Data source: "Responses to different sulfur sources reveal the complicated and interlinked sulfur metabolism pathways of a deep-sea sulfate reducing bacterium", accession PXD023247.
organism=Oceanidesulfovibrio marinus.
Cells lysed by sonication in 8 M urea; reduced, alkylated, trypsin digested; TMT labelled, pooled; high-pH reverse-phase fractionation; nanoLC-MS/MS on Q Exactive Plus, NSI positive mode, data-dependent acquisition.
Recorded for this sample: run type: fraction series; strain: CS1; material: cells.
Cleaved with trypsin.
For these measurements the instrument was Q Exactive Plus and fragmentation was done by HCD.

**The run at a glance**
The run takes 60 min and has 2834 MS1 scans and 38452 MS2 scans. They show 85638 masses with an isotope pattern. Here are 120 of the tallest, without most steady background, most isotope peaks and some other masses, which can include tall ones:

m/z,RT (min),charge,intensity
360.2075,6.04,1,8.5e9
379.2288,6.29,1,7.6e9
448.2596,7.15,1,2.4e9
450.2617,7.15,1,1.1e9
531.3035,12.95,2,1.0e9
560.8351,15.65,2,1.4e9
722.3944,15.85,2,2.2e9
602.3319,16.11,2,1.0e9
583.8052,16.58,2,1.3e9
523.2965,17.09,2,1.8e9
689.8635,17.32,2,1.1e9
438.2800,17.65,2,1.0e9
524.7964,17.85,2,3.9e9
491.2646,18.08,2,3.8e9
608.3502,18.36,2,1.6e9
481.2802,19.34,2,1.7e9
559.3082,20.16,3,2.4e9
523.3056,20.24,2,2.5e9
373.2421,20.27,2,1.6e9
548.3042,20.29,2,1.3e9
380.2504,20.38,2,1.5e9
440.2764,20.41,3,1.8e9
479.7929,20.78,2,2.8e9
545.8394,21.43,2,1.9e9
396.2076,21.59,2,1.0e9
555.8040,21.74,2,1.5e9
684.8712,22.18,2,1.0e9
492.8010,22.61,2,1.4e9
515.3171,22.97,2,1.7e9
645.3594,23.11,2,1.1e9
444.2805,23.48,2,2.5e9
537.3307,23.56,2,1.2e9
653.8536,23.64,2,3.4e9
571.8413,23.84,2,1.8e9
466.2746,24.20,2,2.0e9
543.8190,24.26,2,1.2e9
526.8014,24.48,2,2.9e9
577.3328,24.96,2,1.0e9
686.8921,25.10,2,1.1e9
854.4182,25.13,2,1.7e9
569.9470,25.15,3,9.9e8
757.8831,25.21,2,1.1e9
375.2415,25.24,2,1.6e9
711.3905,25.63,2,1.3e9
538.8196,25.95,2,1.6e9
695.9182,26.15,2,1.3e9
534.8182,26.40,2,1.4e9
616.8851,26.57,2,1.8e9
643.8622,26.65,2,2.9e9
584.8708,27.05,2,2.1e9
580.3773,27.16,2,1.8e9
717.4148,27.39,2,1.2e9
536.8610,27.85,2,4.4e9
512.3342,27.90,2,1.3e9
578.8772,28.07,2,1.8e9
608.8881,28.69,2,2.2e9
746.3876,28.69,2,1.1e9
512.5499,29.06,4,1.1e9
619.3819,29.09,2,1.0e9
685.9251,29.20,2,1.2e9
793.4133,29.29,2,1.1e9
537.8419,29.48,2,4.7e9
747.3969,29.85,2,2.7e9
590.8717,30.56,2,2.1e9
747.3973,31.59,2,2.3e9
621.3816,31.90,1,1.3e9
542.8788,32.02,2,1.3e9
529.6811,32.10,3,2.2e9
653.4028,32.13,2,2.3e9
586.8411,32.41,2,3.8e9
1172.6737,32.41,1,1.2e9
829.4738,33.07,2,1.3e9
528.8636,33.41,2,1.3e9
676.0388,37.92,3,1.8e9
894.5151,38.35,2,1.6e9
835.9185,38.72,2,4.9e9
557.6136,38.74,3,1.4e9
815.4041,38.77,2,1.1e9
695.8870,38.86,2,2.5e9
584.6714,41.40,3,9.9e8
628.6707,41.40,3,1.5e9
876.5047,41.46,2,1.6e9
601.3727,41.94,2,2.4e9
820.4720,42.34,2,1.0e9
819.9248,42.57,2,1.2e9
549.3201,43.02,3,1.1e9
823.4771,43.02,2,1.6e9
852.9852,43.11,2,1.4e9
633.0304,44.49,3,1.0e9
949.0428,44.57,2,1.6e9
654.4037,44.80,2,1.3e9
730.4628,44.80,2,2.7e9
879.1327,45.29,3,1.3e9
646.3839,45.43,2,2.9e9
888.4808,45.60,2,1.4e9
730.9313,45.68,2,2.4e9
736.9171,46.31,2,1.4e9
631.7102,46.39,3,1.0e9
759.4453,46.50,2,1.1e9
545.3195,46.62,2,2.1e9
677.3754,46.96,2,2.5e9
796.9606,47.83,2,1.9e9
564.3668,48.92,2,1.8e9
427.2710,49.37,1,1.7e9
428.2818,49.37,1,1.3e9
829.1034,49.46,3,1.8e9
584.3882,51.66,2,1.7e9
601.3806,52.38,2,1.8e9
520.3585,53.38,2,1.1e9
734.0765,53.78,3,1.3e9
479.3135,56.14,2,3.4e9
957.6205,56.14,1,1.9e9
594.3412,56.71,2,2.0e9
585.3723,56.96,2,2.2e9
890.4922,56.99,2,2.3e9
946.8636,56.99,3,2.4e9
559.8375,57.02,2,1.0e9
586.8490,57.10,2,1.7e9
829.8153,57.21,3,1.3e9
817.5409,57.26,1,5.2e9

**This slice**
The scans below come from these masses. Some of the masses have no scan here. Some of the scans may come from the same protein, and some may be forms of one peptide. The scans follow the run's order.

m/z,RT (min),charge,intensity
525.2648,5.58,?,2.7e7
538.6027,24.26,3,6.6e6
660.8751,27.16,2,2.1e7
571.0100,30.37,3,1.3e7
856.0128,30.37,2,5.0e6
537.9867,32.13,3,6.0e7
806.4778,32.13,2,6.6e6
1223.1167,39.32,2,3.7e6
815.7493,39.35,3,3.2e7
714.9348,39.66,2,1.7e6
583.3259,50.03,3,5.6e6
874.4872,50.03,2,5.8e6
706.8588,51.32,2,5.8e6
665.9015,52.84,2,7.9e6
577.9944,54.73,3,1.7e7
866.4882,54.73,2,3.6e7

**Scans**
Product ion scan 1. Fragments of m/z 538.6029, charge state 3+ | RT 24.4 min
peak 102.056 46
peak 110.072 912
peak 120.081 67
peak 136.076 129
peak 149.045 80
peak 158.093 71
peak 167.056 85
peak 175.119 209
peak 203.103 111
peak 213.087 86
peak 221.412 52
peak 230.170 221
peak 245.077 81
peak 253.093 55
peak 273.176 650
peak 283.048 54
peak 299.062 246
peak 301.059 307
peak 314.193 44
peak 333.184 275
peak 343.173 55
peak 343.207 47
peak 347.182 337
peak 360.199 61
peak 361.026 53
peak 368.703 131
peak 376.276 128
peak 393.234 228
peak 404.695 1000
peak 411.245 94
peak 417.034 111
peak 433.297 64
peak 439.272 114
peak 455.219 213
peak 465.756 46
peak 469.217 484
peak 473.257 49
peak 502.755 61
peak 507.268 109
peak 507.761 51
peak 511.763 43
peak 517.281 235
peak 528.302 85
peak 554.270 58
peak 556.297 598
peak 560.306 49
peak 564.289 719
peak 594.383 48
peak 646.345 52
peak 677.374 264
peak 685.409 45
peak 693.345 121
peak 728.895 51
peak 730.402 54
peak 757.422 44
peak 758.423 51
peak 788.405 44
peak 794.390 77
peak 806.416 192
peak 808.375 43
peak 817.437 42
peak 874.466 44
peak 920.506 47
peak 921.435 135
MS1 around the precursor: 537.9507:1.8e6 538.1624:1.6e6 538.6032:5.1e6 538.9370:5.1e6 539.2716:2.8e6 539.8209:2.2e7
Peptide candidates:
1) [TMT6plex]-YYHDEIGFNAR, almost certain, 99%
From: DegT/DnrJ/EryC1/StrS family aminotransferase (E8L03_01805, A0ABX6NAX2)
Peak assignments: {"y1": 175.119, "y3": 360.199, "y4": 507.268, "y5": 564.289, "y6": 677.374, "y7": 806.416, "y8": 921.435, "b1": 393.234, "b2": 556.297, "b3++": 347.182, "b4++": 404.695, "b5++": 469.217, "b7++": 554.270, "y1-NH3": 158.093, "y3-NH3": 343.173, "y7-H2O": 788.405, "a2": 528.302, "internal-DE": 245.077, "internal-HD": 253.093, "Imm-E": 102.056, "Imm-H": 110.072, "Imm-F": 120.081, "Imm-Y": 136.076, "tag ion": 230.170}

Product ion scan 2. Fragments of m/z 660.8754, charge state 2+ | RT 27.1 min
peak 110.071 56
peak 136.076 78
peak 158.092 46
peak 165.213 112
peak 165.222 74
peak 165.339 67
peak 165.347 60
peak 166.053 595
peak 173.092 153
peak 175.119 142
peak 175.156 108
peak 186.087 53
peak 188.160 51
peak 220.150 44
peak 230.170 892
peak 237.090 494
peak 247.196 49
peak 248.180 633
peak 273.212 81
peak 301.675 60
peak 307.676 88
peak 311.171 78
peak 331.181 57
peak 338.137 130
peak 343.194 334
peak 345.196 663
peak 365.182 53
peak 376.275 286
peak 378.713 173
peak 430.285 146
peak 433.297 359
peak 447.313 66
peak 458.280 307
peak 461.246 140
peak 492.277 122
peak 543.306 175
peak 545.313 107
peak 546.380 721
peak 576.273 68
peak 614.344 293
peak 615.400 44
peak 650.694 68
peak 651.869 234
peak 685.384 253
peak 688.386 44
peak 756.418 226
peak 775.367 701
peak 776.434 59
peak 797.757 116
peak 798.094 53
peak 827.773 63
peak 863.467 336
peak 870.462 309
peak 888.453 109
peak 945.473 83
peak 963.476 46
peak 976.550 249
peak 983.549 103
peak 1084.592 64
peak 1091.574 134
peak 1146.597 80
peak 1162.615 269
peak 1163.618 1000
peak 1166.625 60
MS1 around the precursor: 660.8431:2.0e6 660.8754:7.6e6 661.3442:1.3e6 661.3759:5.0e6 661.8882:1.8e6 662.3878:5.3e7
Peptide candidates:
1) [TMT6plex]-DISDDIGK[TMT6plex], almost certain, 99%
From: Chemotaxis protein CheA (DQK91_17850, A0A6P1ZFE8)
Peak assignments: {"y1": 376.275, "y2": 433.297, "y3": 546.380, "y5": 776.434, "y6": 863.467, "y7": 976.550, "b1": 345.196, "b2": 458.280, "b3": 545.313, "b5": 775.367, "b6": 888.453, "b7": 945.473, "a2": 430.285, "precursor-H2O++": 651.869, "tag ion": 230.170}

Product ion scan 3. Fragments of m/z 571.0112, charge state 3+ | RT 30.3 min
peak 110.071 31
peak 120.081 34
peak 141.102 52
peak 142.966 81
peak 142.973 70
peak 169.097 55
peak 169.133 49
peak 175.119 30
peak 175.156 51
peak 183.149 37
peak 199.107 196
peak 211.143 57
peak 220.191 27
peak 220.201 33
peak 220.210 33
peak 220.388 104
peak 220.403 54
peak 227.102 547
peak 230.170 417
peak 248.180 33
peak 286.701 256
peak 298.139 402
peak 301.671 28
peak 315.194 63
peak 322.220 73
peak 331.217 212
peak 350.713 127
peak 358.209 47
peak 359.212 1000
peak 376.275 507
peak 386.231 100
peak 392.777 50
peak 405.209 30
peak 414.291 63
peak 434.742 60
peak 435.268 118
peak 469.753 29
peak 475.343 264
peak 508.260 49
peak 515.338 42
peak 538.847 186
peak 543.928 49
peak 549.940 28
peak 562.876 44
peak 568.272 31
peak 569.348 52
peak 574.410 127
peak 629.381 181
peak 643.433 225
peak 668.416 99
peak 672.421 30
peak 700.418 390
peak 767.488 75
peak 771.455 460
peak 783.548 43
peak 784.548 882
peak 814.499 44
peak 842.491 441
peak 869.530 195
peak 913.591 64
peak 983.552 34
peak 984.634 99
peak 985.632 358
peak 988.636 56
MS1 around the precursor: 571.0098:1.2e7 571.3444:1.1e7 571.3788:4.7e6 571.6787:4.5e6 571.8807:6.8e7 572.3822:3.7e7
Peptide candidates:
1) [TMT6plex]-ALTGGAAAPEAPVK[TMT6plex], almost certain, 99%
From: Chemotaxis protein CheA (DQK91_17850, A0A6P1ZFE8)
Peak assignments: {"y1": 376.275, "y2": 475.343, "y3++": 286.701, "y4": 643.433, "y4++": 322.220, "y6": 869.530, "y6++": 435.268, "b2": 414.291, "b3": 515.338, "b5": 629.381, "b6": 700.418, "b7": 771.455, "b8": 842.491, "a6": 672.421, "a8": 814.499, "internal-APE": 298.139, "tag ion": 230.170}

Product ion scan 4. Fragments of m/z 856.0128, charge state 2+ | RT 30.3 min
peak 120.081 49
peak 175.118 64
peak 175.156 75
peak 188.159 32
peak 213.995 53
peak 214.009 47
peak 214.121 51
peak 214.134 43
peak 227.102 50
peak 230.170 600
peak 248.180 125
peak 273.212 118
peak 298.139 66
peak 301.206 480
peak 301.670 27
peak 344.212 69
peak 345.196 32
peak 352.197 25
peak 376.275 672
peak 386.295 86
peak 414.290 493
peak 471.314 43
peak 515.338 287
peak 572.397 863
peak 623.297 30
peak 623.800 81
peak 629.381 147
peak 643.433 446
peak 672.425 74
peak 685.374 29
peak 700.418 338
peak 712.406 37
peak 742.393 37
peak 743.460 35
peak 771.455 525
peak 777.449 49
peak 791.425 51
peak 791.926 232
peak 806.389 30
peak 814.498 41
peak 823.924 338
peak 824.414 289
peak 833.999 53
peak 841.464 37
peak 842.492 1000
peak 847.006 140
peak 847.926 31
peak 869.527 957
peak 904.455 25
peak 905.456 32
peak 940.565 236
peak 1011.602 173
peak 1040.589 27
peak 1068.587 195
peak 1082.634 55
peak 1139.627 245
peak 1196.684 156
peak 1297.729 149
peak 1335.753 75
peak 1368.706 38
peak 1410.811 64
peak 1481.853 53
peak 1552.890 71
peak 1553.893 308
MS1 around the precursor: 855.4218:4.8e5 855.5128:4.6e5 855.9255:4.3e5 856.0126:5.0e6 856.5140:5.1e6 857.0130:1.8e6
The same neutral mass as scan 3, at another charge and at about the same time. Recurring here: that scan's b3, b5, b6, b7, b8, y1, y4 and y6.
Peptide candidates:
1) [TMT6plex]-ALTGGAAAPEAPVK[TMT6plex], almost certain, 99%
From: Chemotaxis protein CheA (DQK91_17850, A0A6P1ZFE8)
Peak assignments: {"y1": 376.275, "y3": 572.397, "y4": 643.433, "y6": 869.527, "y7": 940.565, "y8": 1011.602, "y9": 1082.634, "y11": 1196.684, "y12": 1297.729, "y13": 1410.811, "b1": 301.206, "b2": 414.290, "b3": 515.338, "b5": 629.381, "b6": 700.418, "b7": 771.455, "b8": 842.492, "b10": 1068.587, "b11": 1139.627, "b13": 1335.753, "a1": 273.212, "a2": 386.295, "a6": 672.425, "a7": 743.460, "a8": 814.498, "a10": 1040.589, "precursor-H2O++": 847.006, "internal-PE": 227.102, "internal-APE": 298.139, "tag ion": 230.170}

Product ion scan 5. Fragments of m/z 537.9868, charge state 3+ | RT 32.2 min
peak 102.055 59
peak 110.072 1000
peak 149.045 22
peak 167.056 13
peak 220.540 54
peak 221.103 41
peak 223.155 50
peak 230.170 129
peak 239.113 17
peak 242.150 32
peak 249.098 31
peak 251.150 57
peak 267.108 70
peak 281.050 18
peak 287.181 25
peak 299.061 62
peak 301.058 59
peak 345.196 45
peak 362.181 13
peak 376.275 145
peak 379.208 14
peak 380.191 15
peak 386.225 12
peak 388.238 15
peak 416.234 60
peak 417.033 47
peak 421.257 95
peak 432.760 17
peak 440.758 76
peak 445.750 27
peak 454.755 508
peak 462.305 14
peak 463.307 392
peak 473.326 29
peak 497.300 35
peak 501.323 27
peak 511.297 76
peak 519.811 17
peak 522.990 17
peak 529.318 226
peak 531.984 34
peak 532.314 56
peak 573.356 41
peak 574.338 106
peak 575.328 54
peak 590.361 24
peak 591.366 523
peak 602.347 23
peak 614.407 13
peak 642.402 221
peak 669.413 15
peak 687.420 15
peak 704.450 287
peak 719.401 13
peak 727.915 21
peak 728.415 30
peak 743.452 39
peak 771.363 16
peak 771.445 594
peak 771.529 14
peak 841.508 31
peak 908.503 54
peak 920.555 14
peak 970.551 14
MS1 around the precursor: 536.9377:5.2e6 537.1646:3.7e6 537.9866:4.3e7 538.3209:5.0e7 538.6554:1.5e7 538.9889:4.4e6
Peptide candidates:
1) [TMT6plex]-DALIEHLQSK[TMT6plex], almost certain, 99%
From: DegT/DnrJ/EryC1/StrS family aminotransferase (E8L03_01805, A0ABX6NAX2)
Peak assignments: {"y1": 376.275, "y2": 463.307, "y3": 591.366, "y4": 704.450, "y5": 841.508, "y5++": 421.257, "y6": 970.551, "b1": 345.196, "b2": 416.234, "b3": 529.318, "b4": 642.402, "b5": 771.445, "b6": 908.503, "b6++": 454.755, "b7++": 511.297, "b8++": 575.328, "y2-H2O++": 223.155, "y3-H2O": 573.356, "y3-NH3": 574.338, "y3-H2O++": 287.181, "y4-NH3": 687.420, "b6-H2O++": 445.750, "a2": 388.238, "a3": 501.323, "a4": 614.407, "a5": 743.452, "precursor-H2O+++": 531.984, "precursor-NH3+++": 532.314, "internal-EH-CO": 239.113, "internal-LQ": 242.150, "internal-EH-H2O": 249.098, "internal-HL": 251.150, "internal-EH": 267.108, "internal-IEH-H2O": 362.181, "internal-HLQ": 379.208, "internal-IEH": 380.191, "Imm-E": 102.055, "Imm-H": 110.072, "tag ion": 230.170}

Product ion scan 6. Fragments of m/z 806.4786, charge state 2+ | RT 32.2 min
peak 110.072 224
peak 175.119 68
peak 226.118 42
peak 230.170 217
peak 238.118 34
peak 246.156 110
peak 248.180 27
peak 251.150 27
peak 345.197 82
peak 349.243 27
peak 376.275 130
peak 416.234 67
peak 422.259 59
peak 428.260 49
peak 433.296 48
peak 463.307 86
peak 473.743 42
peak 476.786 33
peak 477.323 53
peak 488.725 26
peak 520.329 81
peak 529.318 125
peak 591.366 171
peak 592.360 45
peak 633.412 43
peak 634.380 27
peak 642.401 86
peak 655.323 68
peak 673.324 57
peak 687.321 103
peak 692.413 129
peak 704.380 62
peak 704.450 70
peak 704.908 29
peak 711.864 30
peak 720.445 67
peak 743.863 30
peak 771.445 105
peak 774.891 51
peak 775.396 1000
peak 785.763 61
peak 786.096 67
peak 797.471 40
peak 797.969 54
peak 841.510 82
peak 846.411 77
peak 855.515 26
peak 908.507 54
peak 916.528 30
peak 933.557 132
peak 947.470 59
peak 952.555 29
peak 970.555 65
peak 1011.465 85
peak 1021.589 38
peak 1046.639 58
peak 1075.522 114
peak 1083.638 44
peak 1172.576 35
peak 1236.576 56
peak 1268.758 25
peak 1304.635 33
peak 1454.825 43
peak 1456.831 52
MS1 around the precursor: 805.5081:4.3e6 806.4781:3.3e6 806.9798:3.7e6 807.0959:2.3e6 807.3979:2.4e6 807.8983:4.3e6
Same neutral mass as scan 5, in a different charge state and at about the same time. Shared peaks include scan 5's b5, b6, y1, y2, y3, y4, y5 and y6.
Peptide candidates:
1) [TMT6plex]-DALIEHLQSK[TMT6plex], almost certain, 99%
From: DegT/DnrJ/EryC1/StrS family aminotransferase (E8L03_01805, A0ABX6NAX2)
Peak assignments: {"y1": 376.275, "y2": 463.307, "y3": 591.366, "y4": 704.450, "y5": 841.510, "y6": 970.555, "y7": 1083.638, "y9++": 634.380, "b1": 345.197, "b2": 416.234, "b3": 529.318, "b4": 642.401, "b5": 771.445, "b6": 908.507, "b7": 1021.589, "precursor-H2O++": 797.471, "precursor-NH3++": 797.969, "Imm-H": 110.072, "tag ion": 230.170}
Another precursor seems to contribute: [TMT6plex]-FAM[Oxidation]ASEEPQHIQLTASGK[TMT6plex] (3+), giving y2 433.296, y3 520.329, y5 692.413, y7 933.557, b7 1011.465, y8 1046.639, b9 1236.576

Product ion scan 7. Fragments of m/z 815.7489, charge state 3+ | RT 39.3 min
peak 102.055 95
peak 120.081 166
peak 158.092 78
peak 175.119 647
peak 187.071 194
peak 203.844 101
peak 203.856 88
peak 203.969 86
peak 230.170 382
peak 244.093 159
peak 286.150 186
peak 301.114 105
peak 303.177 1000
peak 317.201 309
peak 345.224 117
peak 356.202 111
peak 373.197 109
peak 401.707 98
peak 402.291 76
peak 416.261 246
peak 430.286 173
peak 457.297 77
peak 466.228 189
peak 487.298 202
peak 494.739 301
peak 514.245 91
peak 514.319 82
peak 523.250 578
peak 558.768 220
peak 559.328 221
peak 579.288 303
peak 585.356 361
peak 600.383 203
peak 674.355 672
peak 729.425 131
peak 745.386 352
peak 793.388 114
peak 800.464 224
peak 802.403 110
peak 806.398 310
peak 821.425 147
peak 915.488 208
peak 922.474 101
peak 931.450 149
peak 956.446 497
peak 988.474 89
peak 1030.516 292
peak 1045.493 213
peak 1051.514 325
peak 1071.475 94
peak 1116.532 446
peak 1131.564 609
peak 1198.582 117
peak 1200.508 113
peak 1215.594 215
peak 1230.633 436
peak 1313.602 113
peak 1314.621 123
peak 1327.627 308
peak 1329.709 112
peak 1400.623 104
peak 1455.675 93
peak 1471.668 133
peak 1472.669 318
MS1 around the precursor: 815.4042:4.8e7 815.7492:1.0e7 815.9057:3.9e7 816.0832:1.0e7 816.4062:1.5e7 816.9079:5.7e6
Peptide candidates:
1) [TMT6plex]-NLGAC[Carbamidomethyl]GEGGAVVTDDAELAAAVR, almost certain, 99%
From: DegT/DnrJ/EryC1/StrS family aminotransferase (E8L03_01805, A0ABX6NAX2)
Peak assignments: {"y1": 175.119, "y3": 345.224, "y4": 416.261, "y5": 487.298, "y6": 600.383, "y7": 729.425, "y8": 800.464, "y9": 915.488, "y10": 1030.516, "y11": 1131.564, "y12": 1230.633, "y13": 1329.709, "y22++": 1051.514, "b2": 457.297, "b3": 514.319, "b4": 585.356, "b5": 745.386, "b6": 802.403, "b7": 931.450, "b8": 988.474, "b9": 1045.493, "b10": 1116.532, "b11": 1215.594, "y1-NH3": 158.092, "b11-NH3": 1198.582, "internal-GE": 187.071, "internal-GEG": 244.093, "internal-GEGG": 301.114, "Imm-E": 102.055, "tag ion": 230.170}

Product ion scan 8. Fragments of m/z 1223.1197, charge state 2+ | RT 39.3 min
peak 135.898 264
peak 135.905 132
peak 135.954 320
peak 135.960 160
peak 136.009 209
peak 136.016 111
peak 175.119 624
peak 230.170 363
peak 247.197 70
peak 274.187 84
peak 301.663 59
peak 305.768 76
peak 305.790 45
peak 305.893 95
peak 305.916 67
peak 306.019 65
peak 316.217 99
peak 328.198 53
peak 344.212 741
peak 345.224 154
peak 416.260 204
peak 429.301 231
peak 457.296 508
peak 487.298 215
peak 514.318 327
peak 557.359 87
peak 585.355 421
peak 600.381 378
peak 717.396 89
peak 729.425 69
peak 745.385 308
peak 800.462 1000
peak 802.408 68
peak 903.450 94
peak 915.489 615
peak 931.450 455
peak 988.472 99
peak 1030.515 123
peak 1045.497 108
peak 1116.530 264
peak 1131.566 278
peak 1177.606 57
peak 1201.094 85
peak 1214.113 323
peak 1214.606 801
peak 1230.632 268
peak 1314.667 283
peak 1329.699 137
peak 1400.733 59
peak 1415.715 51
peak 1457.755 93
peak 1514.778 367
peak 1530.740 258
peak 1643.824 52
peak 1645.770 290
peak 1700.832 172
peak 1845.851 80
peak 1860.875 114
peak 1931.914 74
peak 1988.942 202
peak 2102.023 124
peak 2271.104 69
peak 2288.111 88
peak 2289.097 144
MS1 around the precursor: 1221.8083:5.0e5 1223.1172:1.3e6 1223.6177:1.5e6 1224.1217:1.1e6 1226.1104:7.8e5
The same neutral mass as scan 7, in a different charge state and at about the same time. The peaks in common include that scan's y6, y7, y8, y9, y10, y11, y12 and y13.
Peptide candidates:
1) [TMT6plex]-NLGAC[Carbamidomethyl]GEGGAVVTDDAELAAAVR, almost certain, 99%
From: DegT/DnrJ/EryC1/StrS family aminotransferase (E8L03_01805, A0ABX6NAX2)
Peak assignments: {"y1": 175.119, "y2": 274.187, "y3": 345.224, "y4": 416.260, "y5": 487.298, "y6": 600.381, "y7": 729.425, "y8": 800.462, "y9": 915.489, "y10": 1030.515, "y11": 1131.566, "y12": 1230.632, "y13": 1329.699, "y14": 1400.733, "y15": 1457.755, "y16": 1514.778, "y17": 1643.824, "y18": 1700.832, "y19": 1860.875, "y20": 1931.914, "y21": 1988.942, "y22": 2102.023, "b1": 344.212, "b2": 457.296, "b3": 514.318, "b4": 585.355, "b5": 745.385, "b6": 802.408, "b7": 931.450, "b8": 988.472, "b9": 1045.497, "b10": 1116.530, "b12": 1314.667, "b13": 1415.715, "b14": 1530.740, "b15": 1645.770, "b17": 1845.851, "b22": 2271.104, "y3-NH3": 328.198, "a1": 316.217, "a2": 429.301, "a4": 557.359, "a5": 717.396, "a7": 903.450, "precursor-H2O++": 1214.113, "precursor-NH3++": 1214.606, "tag ion": 230.170}

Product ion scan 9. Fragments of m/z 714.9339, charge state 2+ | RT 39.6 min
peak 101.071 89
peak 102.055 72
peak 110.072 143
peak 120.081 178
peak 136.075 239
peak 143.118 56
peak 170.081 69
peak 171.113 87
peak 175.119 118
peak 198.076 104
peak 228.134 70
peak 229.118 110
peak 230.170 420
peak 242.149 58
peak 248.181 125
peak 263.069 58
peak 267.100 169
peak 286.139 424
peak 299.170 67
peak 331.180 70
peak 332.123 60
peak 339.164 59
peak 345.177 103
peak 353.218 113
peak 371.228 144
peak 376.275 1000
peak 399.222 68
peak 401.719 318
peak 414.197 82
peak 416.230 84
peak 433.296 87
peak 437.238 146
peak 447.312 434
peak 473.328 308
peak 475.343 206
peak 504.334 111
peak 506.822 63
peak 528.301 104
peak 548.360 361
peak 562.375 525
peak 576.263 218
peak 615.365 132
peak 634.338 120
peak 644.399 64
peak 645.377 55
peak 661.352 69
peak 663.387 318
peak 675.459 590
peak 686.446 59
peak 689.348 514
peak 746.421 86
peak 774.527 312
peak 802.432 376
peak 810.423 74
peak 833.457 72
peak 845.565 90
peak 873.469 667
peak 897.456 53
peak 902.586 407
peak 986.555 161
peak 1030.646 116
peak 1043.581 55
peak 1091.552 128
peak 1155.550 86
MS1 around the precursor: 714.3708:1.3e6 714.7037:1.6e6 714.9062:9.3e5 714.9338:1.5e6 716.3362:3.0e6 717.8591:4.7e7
Peptide candidates:
1) LDGLQGAVLSVK[TMT6plex], almost certain, 99%
From: DegT/DnrJ/EryC1/StrS family aminotransferase (E8L03_01805, A0ABX6NAX2)
Peak assignments: {"y1": 376.275, "y2": 475.343, "y3": 562.375, "y4": 675.459, "y5": 774.527, "y6": 845.565, "y7": 902.586, "y8": 1030.646, "b2": 229.118, "b3": 286.139, "b4": 399.222, "y8-H2O++": 506.822, "a4": 371.228, "internal-GAV": 228.134, "internal-GLQ": 299.170, "internal-DGLQ": 414.197, "Imm-Q": 101.071, "tag ion": 230.170}

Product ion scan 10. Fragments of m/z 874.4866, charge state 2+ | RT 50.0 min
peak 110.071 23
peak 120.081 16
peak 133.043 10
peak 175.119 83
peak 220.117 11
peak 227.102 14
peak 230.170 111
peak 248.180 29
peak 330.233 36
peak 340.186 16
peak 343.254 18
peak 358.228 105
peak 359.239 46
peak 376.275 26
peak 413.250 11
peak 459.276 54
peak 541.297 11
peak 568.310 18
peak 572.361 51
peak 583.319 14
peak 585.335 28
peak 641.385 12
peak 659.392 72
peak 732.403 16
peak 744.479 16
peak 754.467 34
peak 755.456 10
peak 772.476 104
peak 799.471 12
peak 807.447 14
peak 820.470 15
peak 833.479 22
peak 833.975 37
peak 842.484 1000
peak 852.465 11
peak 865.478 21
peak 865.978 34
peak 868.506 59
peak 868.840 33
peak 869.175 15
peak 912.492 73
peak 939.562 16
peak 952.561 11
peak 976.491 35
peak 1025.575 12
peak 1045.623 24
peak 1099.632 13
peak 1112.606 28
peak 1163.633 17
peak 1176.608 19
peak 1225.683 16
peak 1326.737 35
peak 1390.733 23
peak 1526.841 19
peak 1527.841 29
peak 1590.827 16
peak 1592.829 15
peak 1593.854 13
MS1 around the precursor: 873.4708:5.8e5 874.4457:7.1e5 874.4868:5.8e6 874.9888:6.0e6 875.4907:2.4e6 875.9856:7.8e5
Peptide candidates:
1) [TMT6plex]-QTLSLPM[Oxidation]FPELAR, almost certain, 99%
From: DegT/DnrJ/EryC1/StrS family aminotransferase (E8L03_01805, A0ABX6NAX2)
Peak assignments: {"y1": 175.119, "y3": 359.239, "y5": 585.335, "y6": 732.403, "y8": 976.491, "y10": 1176.608, "y12": 1390.733, "b1": 358.228, "b2": 459.276, "b3": 572.361, "b4": 659.392, "b5": 772.476, "b8": 1163.633, "y5-NH3": 568.310, "y8-CH4SO": 912.492, "y9-CH4SO": 1025.575, "y10-CH4SO": 1112.606, "y12-CH4SO": 1326.737, "b4-H2O": 641.385, "b5-H2O": 754.467, "b5-NH3": 755.456, "b7-CH4SO": 952.561, "b8-CH4SO": 1099.632, "a1": 330.233, "a5": 744.479, "precursor-CH4SO++": 842.484, "precursor-H2O++": 865.478, "precursor-NH3++": 865.978, "internal-PEL": 340.186, "Imm-F": 120.081, "tag ion": 230.170}

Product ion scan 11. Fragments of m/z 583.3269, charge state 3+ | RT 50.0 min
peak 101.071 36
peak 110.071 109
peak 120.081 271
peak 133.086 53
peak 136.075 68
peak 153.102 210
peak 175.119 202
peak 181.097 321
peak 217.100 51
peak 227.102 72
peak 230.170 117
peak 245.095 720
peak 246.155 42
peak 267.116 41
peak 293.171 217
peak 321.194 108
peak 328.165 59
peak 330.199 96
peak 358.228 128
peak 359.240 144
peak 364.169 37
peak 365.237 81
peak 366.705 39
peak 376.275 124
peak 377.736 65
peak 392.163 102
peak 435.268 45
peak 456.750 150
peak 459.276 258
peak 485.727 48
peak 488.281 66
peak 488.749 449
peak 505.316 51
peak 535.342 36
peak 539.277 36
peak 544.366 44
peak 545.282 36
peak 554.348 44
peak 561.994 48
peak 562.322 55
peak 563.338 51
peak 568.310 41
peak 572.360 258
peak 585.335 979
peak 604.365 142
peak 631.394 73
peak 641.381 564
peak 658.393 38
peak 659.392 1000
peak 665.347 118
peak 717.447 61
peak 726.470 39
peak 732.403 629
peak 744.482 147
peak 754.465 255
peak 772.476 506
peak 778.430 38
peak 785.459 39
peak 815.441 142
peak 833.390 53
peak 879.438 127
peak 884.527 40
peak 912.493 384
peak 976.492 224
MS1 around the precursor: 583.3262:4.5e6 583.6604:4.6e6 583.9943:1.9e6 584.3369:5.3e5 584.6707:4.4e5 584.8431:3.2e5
Same neutral mass as scan 10, in a different charge state and at about the same time. Shared peaks include scan 10's b3, b4, b5, y1, y3, y5, y6 and y8.
Peptide candidates:
1) [TMT6plex]-QTLSLPM[Oxidation]FPELAR, almost certain, 99%
From: DegT/DnrJ/EryC1/StrS family aminotransferase (E8L03_01805, A0ABX6NAX2)
Peak assignments: {"y1": 175.119, "y2": 246.155, "y3": 359.240, "y4": 488.281, "y5": 585.335, "y5++": 293.171, "y6": 732.403, "y6++": 366.705, "y7": 879.438, "y8": 976.492, "y8++": 488.749, "b1": 358.228, "b2": 459.276, "b3": 572.360, "b4": 659.392, "b5": 772.476, "y5-NH3": 568.310, "y7-CH4SO": 815.441, "y8-CH4SO": 912.493, "y8-CH4SO++": 456.750, "b3-H2O": 554.348, "b4-H2O": 641.381, "b5-H2O": 754.465, "a3": 544.366, "a4": 631.394, "a5": 744.482, "precursor-CH4SO+++": 561.994, "internal-PM[Oxidation]-CO": 217.100, "internal-PE": 227.102, "internal-PM[Oxidation]": 245.095, "internal-PM[Oxidation]F": 392.163, "Imm-Q": 101.071, "Imm-F": 120.081, "tag ion": 230.170}

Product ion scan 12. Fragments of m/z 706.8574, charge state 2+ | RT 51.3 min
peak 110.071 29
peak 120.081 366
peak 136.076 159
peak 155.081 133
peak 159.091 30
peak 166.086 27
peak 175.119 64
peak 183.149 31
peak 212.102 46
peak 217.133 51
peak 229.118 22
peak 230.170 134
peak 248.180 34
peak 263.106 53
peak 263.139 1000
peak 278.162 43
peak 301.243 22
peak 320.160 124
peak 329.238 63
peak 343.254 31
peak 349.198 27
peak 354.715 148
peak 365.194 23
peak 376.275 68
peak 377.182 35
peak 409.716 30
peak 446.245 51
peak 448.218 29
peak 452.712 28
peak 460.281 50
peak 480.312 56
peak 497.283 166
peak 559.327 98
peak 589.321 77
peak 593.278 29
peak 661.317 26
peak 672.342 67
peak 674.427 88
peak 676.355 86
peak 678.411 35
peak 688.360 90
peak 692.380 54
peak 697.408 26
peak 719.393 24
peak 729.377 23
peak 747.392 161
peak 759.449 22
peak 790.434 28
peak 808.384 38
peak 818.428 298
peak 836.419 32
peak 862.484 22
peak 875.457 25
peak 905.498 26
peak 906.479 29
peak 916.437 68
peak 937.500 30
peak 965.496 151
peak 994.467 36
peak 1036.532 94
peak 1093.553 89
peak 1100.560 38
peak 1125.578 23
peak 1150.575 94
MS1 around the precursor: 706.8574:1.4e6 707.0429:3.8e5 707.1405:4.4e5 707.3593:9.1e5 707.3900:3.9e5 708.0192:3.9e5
Peptide candidates:
1) [TMT6plex]-VMESAAFAGGPF, almost certain, 99%
From: DegT/DnrJ/EryC1/StrS family aminotransferase (E8L03_01805, A0ABX6NAX2)
Peak assignments: {"y1": 166.086, "y2": 263.139, "y3": 320.160, "y4": 377.182, "y5": 448.218, "b1": 329.238, "b2": 460.281, "b3": 589.321, "b4": 676.355, "b5": 747.392, "b6": 818.428, "b7": 965.496, "b8": 1036.532, "b9": 1093.553, "b10": 1150.575, "b5-H2O": 729.377, "a1": 301.243, "a5": 719.393, "a6": 790.434, "a7": 937.500, "internal-GP": 155.081, "internal-GGP": 212.102, "Imm-F": 120.081, "tag ion": 230.170}

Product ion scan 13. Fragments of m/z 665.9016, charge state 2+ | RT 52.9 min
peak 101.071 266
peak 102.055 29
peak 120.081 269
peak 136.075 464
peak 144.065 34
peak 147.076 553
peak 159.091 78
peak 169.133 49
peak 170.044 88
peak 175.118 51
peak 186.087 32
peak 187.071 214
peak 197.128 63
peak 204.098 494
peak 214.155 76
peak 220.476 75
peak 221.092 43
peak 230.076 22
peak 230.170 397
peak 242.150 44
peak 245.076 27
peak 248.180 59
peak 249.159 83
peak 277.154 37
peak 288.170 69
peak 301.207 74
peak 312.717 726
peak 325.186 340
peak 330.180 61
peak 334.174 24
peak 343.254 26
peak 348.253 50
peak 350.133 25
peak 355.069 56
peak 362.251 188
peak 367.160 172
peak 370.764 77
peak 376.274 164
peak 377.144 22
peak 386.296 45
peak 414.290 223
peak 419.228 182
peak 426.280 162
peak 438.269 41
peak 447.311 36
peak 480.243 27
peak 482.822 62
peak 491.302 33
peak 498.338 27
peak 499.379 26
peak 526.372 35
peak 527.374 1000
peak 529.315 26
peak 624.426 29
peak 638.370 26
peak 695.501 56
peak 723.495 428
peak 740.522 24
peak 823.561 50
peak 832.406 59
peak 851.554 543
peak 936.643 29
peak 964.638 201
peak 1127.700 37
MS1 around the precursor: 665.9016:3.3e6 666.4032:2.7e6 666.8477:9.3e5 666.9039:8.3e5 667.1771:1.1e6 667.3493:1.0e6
Peptide candidates:
1) [TMT6plex]-AILPVQLYGQ, almost certain, 99%
From: DegT/DnrJ/EryC1/StrS family aminotransferase (E8L03_01805, A0ABX6NAX2)
Peak assignments: {"y1": 147.076, "y2": 204.098, "y3": 367.160, "y4": 480.243, "b1": 301.207, "b2": 414.290, "b3": 527.374, "b4": 624.426, "b5": 723.495, "b6": 851.554, "b7": 964.638, "b8": 1127.700, "y2-H2O": 186.087, "y2-NH3": 187.071, "y3-NH3": 350.133, "a2": 386.296, "a3": 499.379, "a5": 695.501, "a6": 823.561, "a7": 936.643, "internal-PV-CO": 169.133, "internal-PV": 197.128, "internal-QL-CO": 214.155, "internal-YG": 221.092, "internal-QL": 242.150, "internal-LY-CO": 249.159, "internal-LY": 277.154, "internal-PVQ": 325.186, "internal-LYG": 334.174, "internal-LPVQ": 438.269, "Imm-Q": 101.071, "Imm-Y": 136.075, "tag ion": 230.170}

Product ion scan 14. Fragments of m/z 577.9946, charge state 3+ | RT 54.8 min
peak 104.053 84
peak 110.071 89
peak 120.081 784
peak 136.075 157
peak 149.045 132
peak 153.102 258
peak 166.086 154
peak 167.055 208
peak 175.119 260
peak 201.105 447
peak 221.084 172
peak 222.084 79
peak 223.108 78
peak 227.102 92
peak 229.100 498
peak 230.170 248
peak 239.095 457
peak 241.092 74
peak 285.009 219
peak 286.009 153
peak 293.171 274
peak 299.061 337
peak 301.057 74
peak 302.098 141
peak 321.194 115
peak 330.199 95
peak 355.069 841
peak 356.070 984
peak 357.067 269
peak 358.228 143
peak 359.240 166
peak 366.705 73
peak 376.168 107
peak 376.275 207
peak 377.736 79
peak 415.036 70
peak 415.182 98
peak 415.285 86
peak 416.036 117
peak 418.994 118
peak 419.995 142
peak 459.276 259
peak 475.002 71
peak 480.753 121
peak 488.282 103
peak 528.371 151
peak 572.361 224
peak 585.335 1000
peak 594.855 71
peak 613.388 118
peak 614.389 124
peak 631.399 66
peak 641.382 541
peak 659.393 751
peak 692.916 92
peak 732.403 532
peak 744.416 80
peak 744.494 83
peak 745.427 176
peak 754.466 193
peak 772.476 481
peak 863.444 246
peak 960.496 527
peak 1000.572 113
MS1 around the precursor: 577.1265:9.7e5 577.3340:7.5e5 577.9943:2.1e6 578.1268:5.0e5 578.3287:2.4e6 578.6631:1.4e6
Against scan 10, this peptide measures about 16.00 Da lighter. Shared peaks include that scan's b2, b3, b4, b5, y1, y3, y5 and y6. Moved by the same mass: that scan's y8 to 960.496.
Peptide candidates:
1) [TMT6plex]-QTLSLPMFPELAR, almost certain, 99%
From: DegT/DnrJ/EryC1/StrS family aminotransferase (E8L03_01805, A0ABX6NAX2)
Peak assignments: {"y1": 175.119, "y3": 359.240, "y4": 488.282, "y5": 585.335, "y5++": 293.171, "y6": 732.403, "y6++": 366.705, "y7": 863.444, "y8": 960.496, "y8++": 480.753, "b1": 358.228, "b2": 459.276, "b3": 572.361, "b4": 659.393, "b5": 772.476, "b7": 1000.572, "b4-H2O": 641.382, "b5-H2O": 754.466, "a4": 631.399, "internal-PM-CO": 201.105, "internal-PE": 227.102, "internal-PM": 229.100, "internal-PMF": 376.168, "Imm-M": 104.053, "Imm-F": 120.081, "tag ion": 230.170}

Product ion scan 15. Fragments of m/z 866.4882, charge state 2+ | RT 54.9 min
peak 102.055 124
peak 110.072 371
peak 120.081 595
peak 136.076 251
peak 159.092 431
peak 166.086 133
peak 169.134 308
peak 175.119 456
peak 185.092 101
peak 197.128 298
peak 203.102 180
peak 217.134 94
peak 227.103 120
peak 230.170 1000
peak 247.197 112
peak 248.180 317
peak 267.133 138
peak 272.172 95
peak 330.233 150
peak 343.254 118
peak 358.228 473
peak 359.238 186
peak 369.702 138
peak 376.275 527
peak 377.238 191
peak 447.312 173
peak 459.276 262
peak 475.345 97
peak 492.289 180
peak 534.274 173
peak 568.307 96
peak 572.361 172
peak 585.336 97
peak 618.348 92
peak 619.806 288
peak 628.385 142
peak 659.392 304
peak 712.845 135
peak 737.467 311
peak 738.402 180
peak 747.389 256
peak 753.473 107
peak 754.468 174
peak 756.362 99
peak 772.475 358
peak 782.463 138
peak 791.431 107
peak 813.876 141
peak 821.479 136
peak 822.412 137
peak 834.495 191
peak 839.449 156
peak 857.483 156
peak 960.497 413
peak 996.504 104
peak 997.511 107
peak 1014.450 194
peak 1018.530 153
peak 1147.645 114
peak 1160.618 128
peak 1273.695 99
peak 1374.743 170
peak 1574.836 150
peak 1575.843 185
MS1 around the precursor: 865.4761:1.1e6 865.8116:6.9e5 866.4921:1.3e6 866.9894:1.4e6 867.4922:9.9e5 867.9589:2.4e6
Same neutral mass as scan 14, in a different charge state and at about the same time. Shared peaks include scan 14's b2, b3, b4, b5, y1, y3, y5 and y8.
Peptide candidates:
1) [TMT6plex]-QTLSLPMFPELAR, almost certain, 99%
From: DegT/DnrJ/EryC1/StrS family aminotransferase (E8L03_01805, A0ABX6NAX2)
Peak assignments: {"y1": 175.119, "y3": 359.238, "y5": 585.336, "y8": 960.497, "y10": 1160.618, "y11": 1273.695, "y12": 1374.743, "b1": 358.228, "b2": 459.276, "b3": 572.361, "b4": 659.392, "b5": 772.475, "b8": 1147.645, "y5-NH3": 568.307, "b5-H2O": 754.468, "a1": 330.233, "precursor-H2O++": 857.483, "Imm-E": 102.055, "Imm-F": 120.081, "tag ion": 230.170}

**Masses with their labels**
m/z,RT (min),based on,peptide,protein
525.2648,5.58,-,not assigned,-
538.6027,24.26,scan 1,[TMT6plex]-YYHDEIGFNAR,DegT/DnrJ/EryC1/StrS family aminotransferase (A0ABX6NAX2)
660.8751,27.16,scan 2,[TMT6plex]-DISDDIGK[TMT6plex],Chemotaxis protein CheA (A0A6P1ZFE8)
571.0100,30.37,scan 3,[TMT6plex]-ALTGGAAAPEAPVK[TMT6plex],Chemotaxis protein CheA (A0A6P1ZFE8)
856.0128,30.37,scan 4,[TMT6plex]-ALTGGAAAPEAPVK[TMT6plex],Chemotaxis protein CheA (A0A6P1ZFE8)
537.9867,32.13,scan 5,[TMT6plex]-DALIEHLQSK[TMT6plex],DegT/DnrJ/EryC1/StrS family aminotransferase (A0ABX6NAX2)
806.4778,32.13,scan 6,[TMT6plex]-DALIEHLQSK[TMT6plex],DegT/DnrJ/EryC1/StrS family aminotransferase (A0ABX6NAX2)
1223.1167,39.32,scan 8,[TMT6plex]-NLGAC[Carbamidomethyl]GEGGAVVTDDAELAAAVR,DegT/DnrJ/EryC1/StrS family aminotransferase (A0ABX6NAX2)
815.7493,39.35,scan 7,[TMT6plex]-NLGAC[Carbamidomethyl]GEGGAVVTDDAELAAAVR,DegT/DnrJ/EryC1/StrS family aminotransferase (A0ABX6NAX2)
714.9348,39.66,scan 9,LDGLQGAVLSVK[TMT6plex],DegT/DnrJ/EryC1/StrS family aminotransferase (A0ABX6NAX2)
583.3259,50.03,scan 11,[TMT6plex]-QTLSLPM[Oxidation]FPELAR,DegT/DnrJ/EryC1/StrS family aminotransferase (A0ABX6NAX2)
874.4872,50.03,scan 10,[TMT6plex]-QTLSLPM[Oxidation]FPELAR,DegT/DnrJ/EryC1/StrS family aminotransferase (A0ABX6NAX2)
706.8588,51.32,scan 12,[TMT6plex]-VMESAAFAGGPF,DegT/DnrJ/EryC1/StrS family aminotransferase (A0ABX6NAX2)
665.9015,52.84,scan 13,[TMT6plex]-AILPVQLYGQ,DegT/DnrJ/EryC1/StrS family aminotransferase (A0ABX6NAX2)
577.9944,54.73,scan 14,[TMT6plex]-QTLSLPMFPELAR,DegT/DnrJ/EryC1/StrS family aminotransferase (A0ABX6NAX2)
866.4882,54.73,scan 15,[TMT6plex]-QTLSLPMFPELAR,DegT/DnrJ/EryC1/StrS family aminotransferase (A0ABX6NAX2)

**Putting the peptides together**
- Scans 1, 5, 6, 7, 8, 9, 10, 11, 12, 13, 14 and 15: 7 peptides of DegT/DnrJ/EryC1/StrS family aminotransferase (E8L03_01805, A0ABX6NAX2). These scans cover residues 26-37, 127-136, 187-209, 220-242, 294-303 and 340-352 of its 367 residues.
- Scans 2, 3 and 4: 2 peptides of Chemotaxis protein CheA (DQK91_17850, A0A6P1ZFE8). These scans cover residues 148-161 and 402-409 of its 707 residues.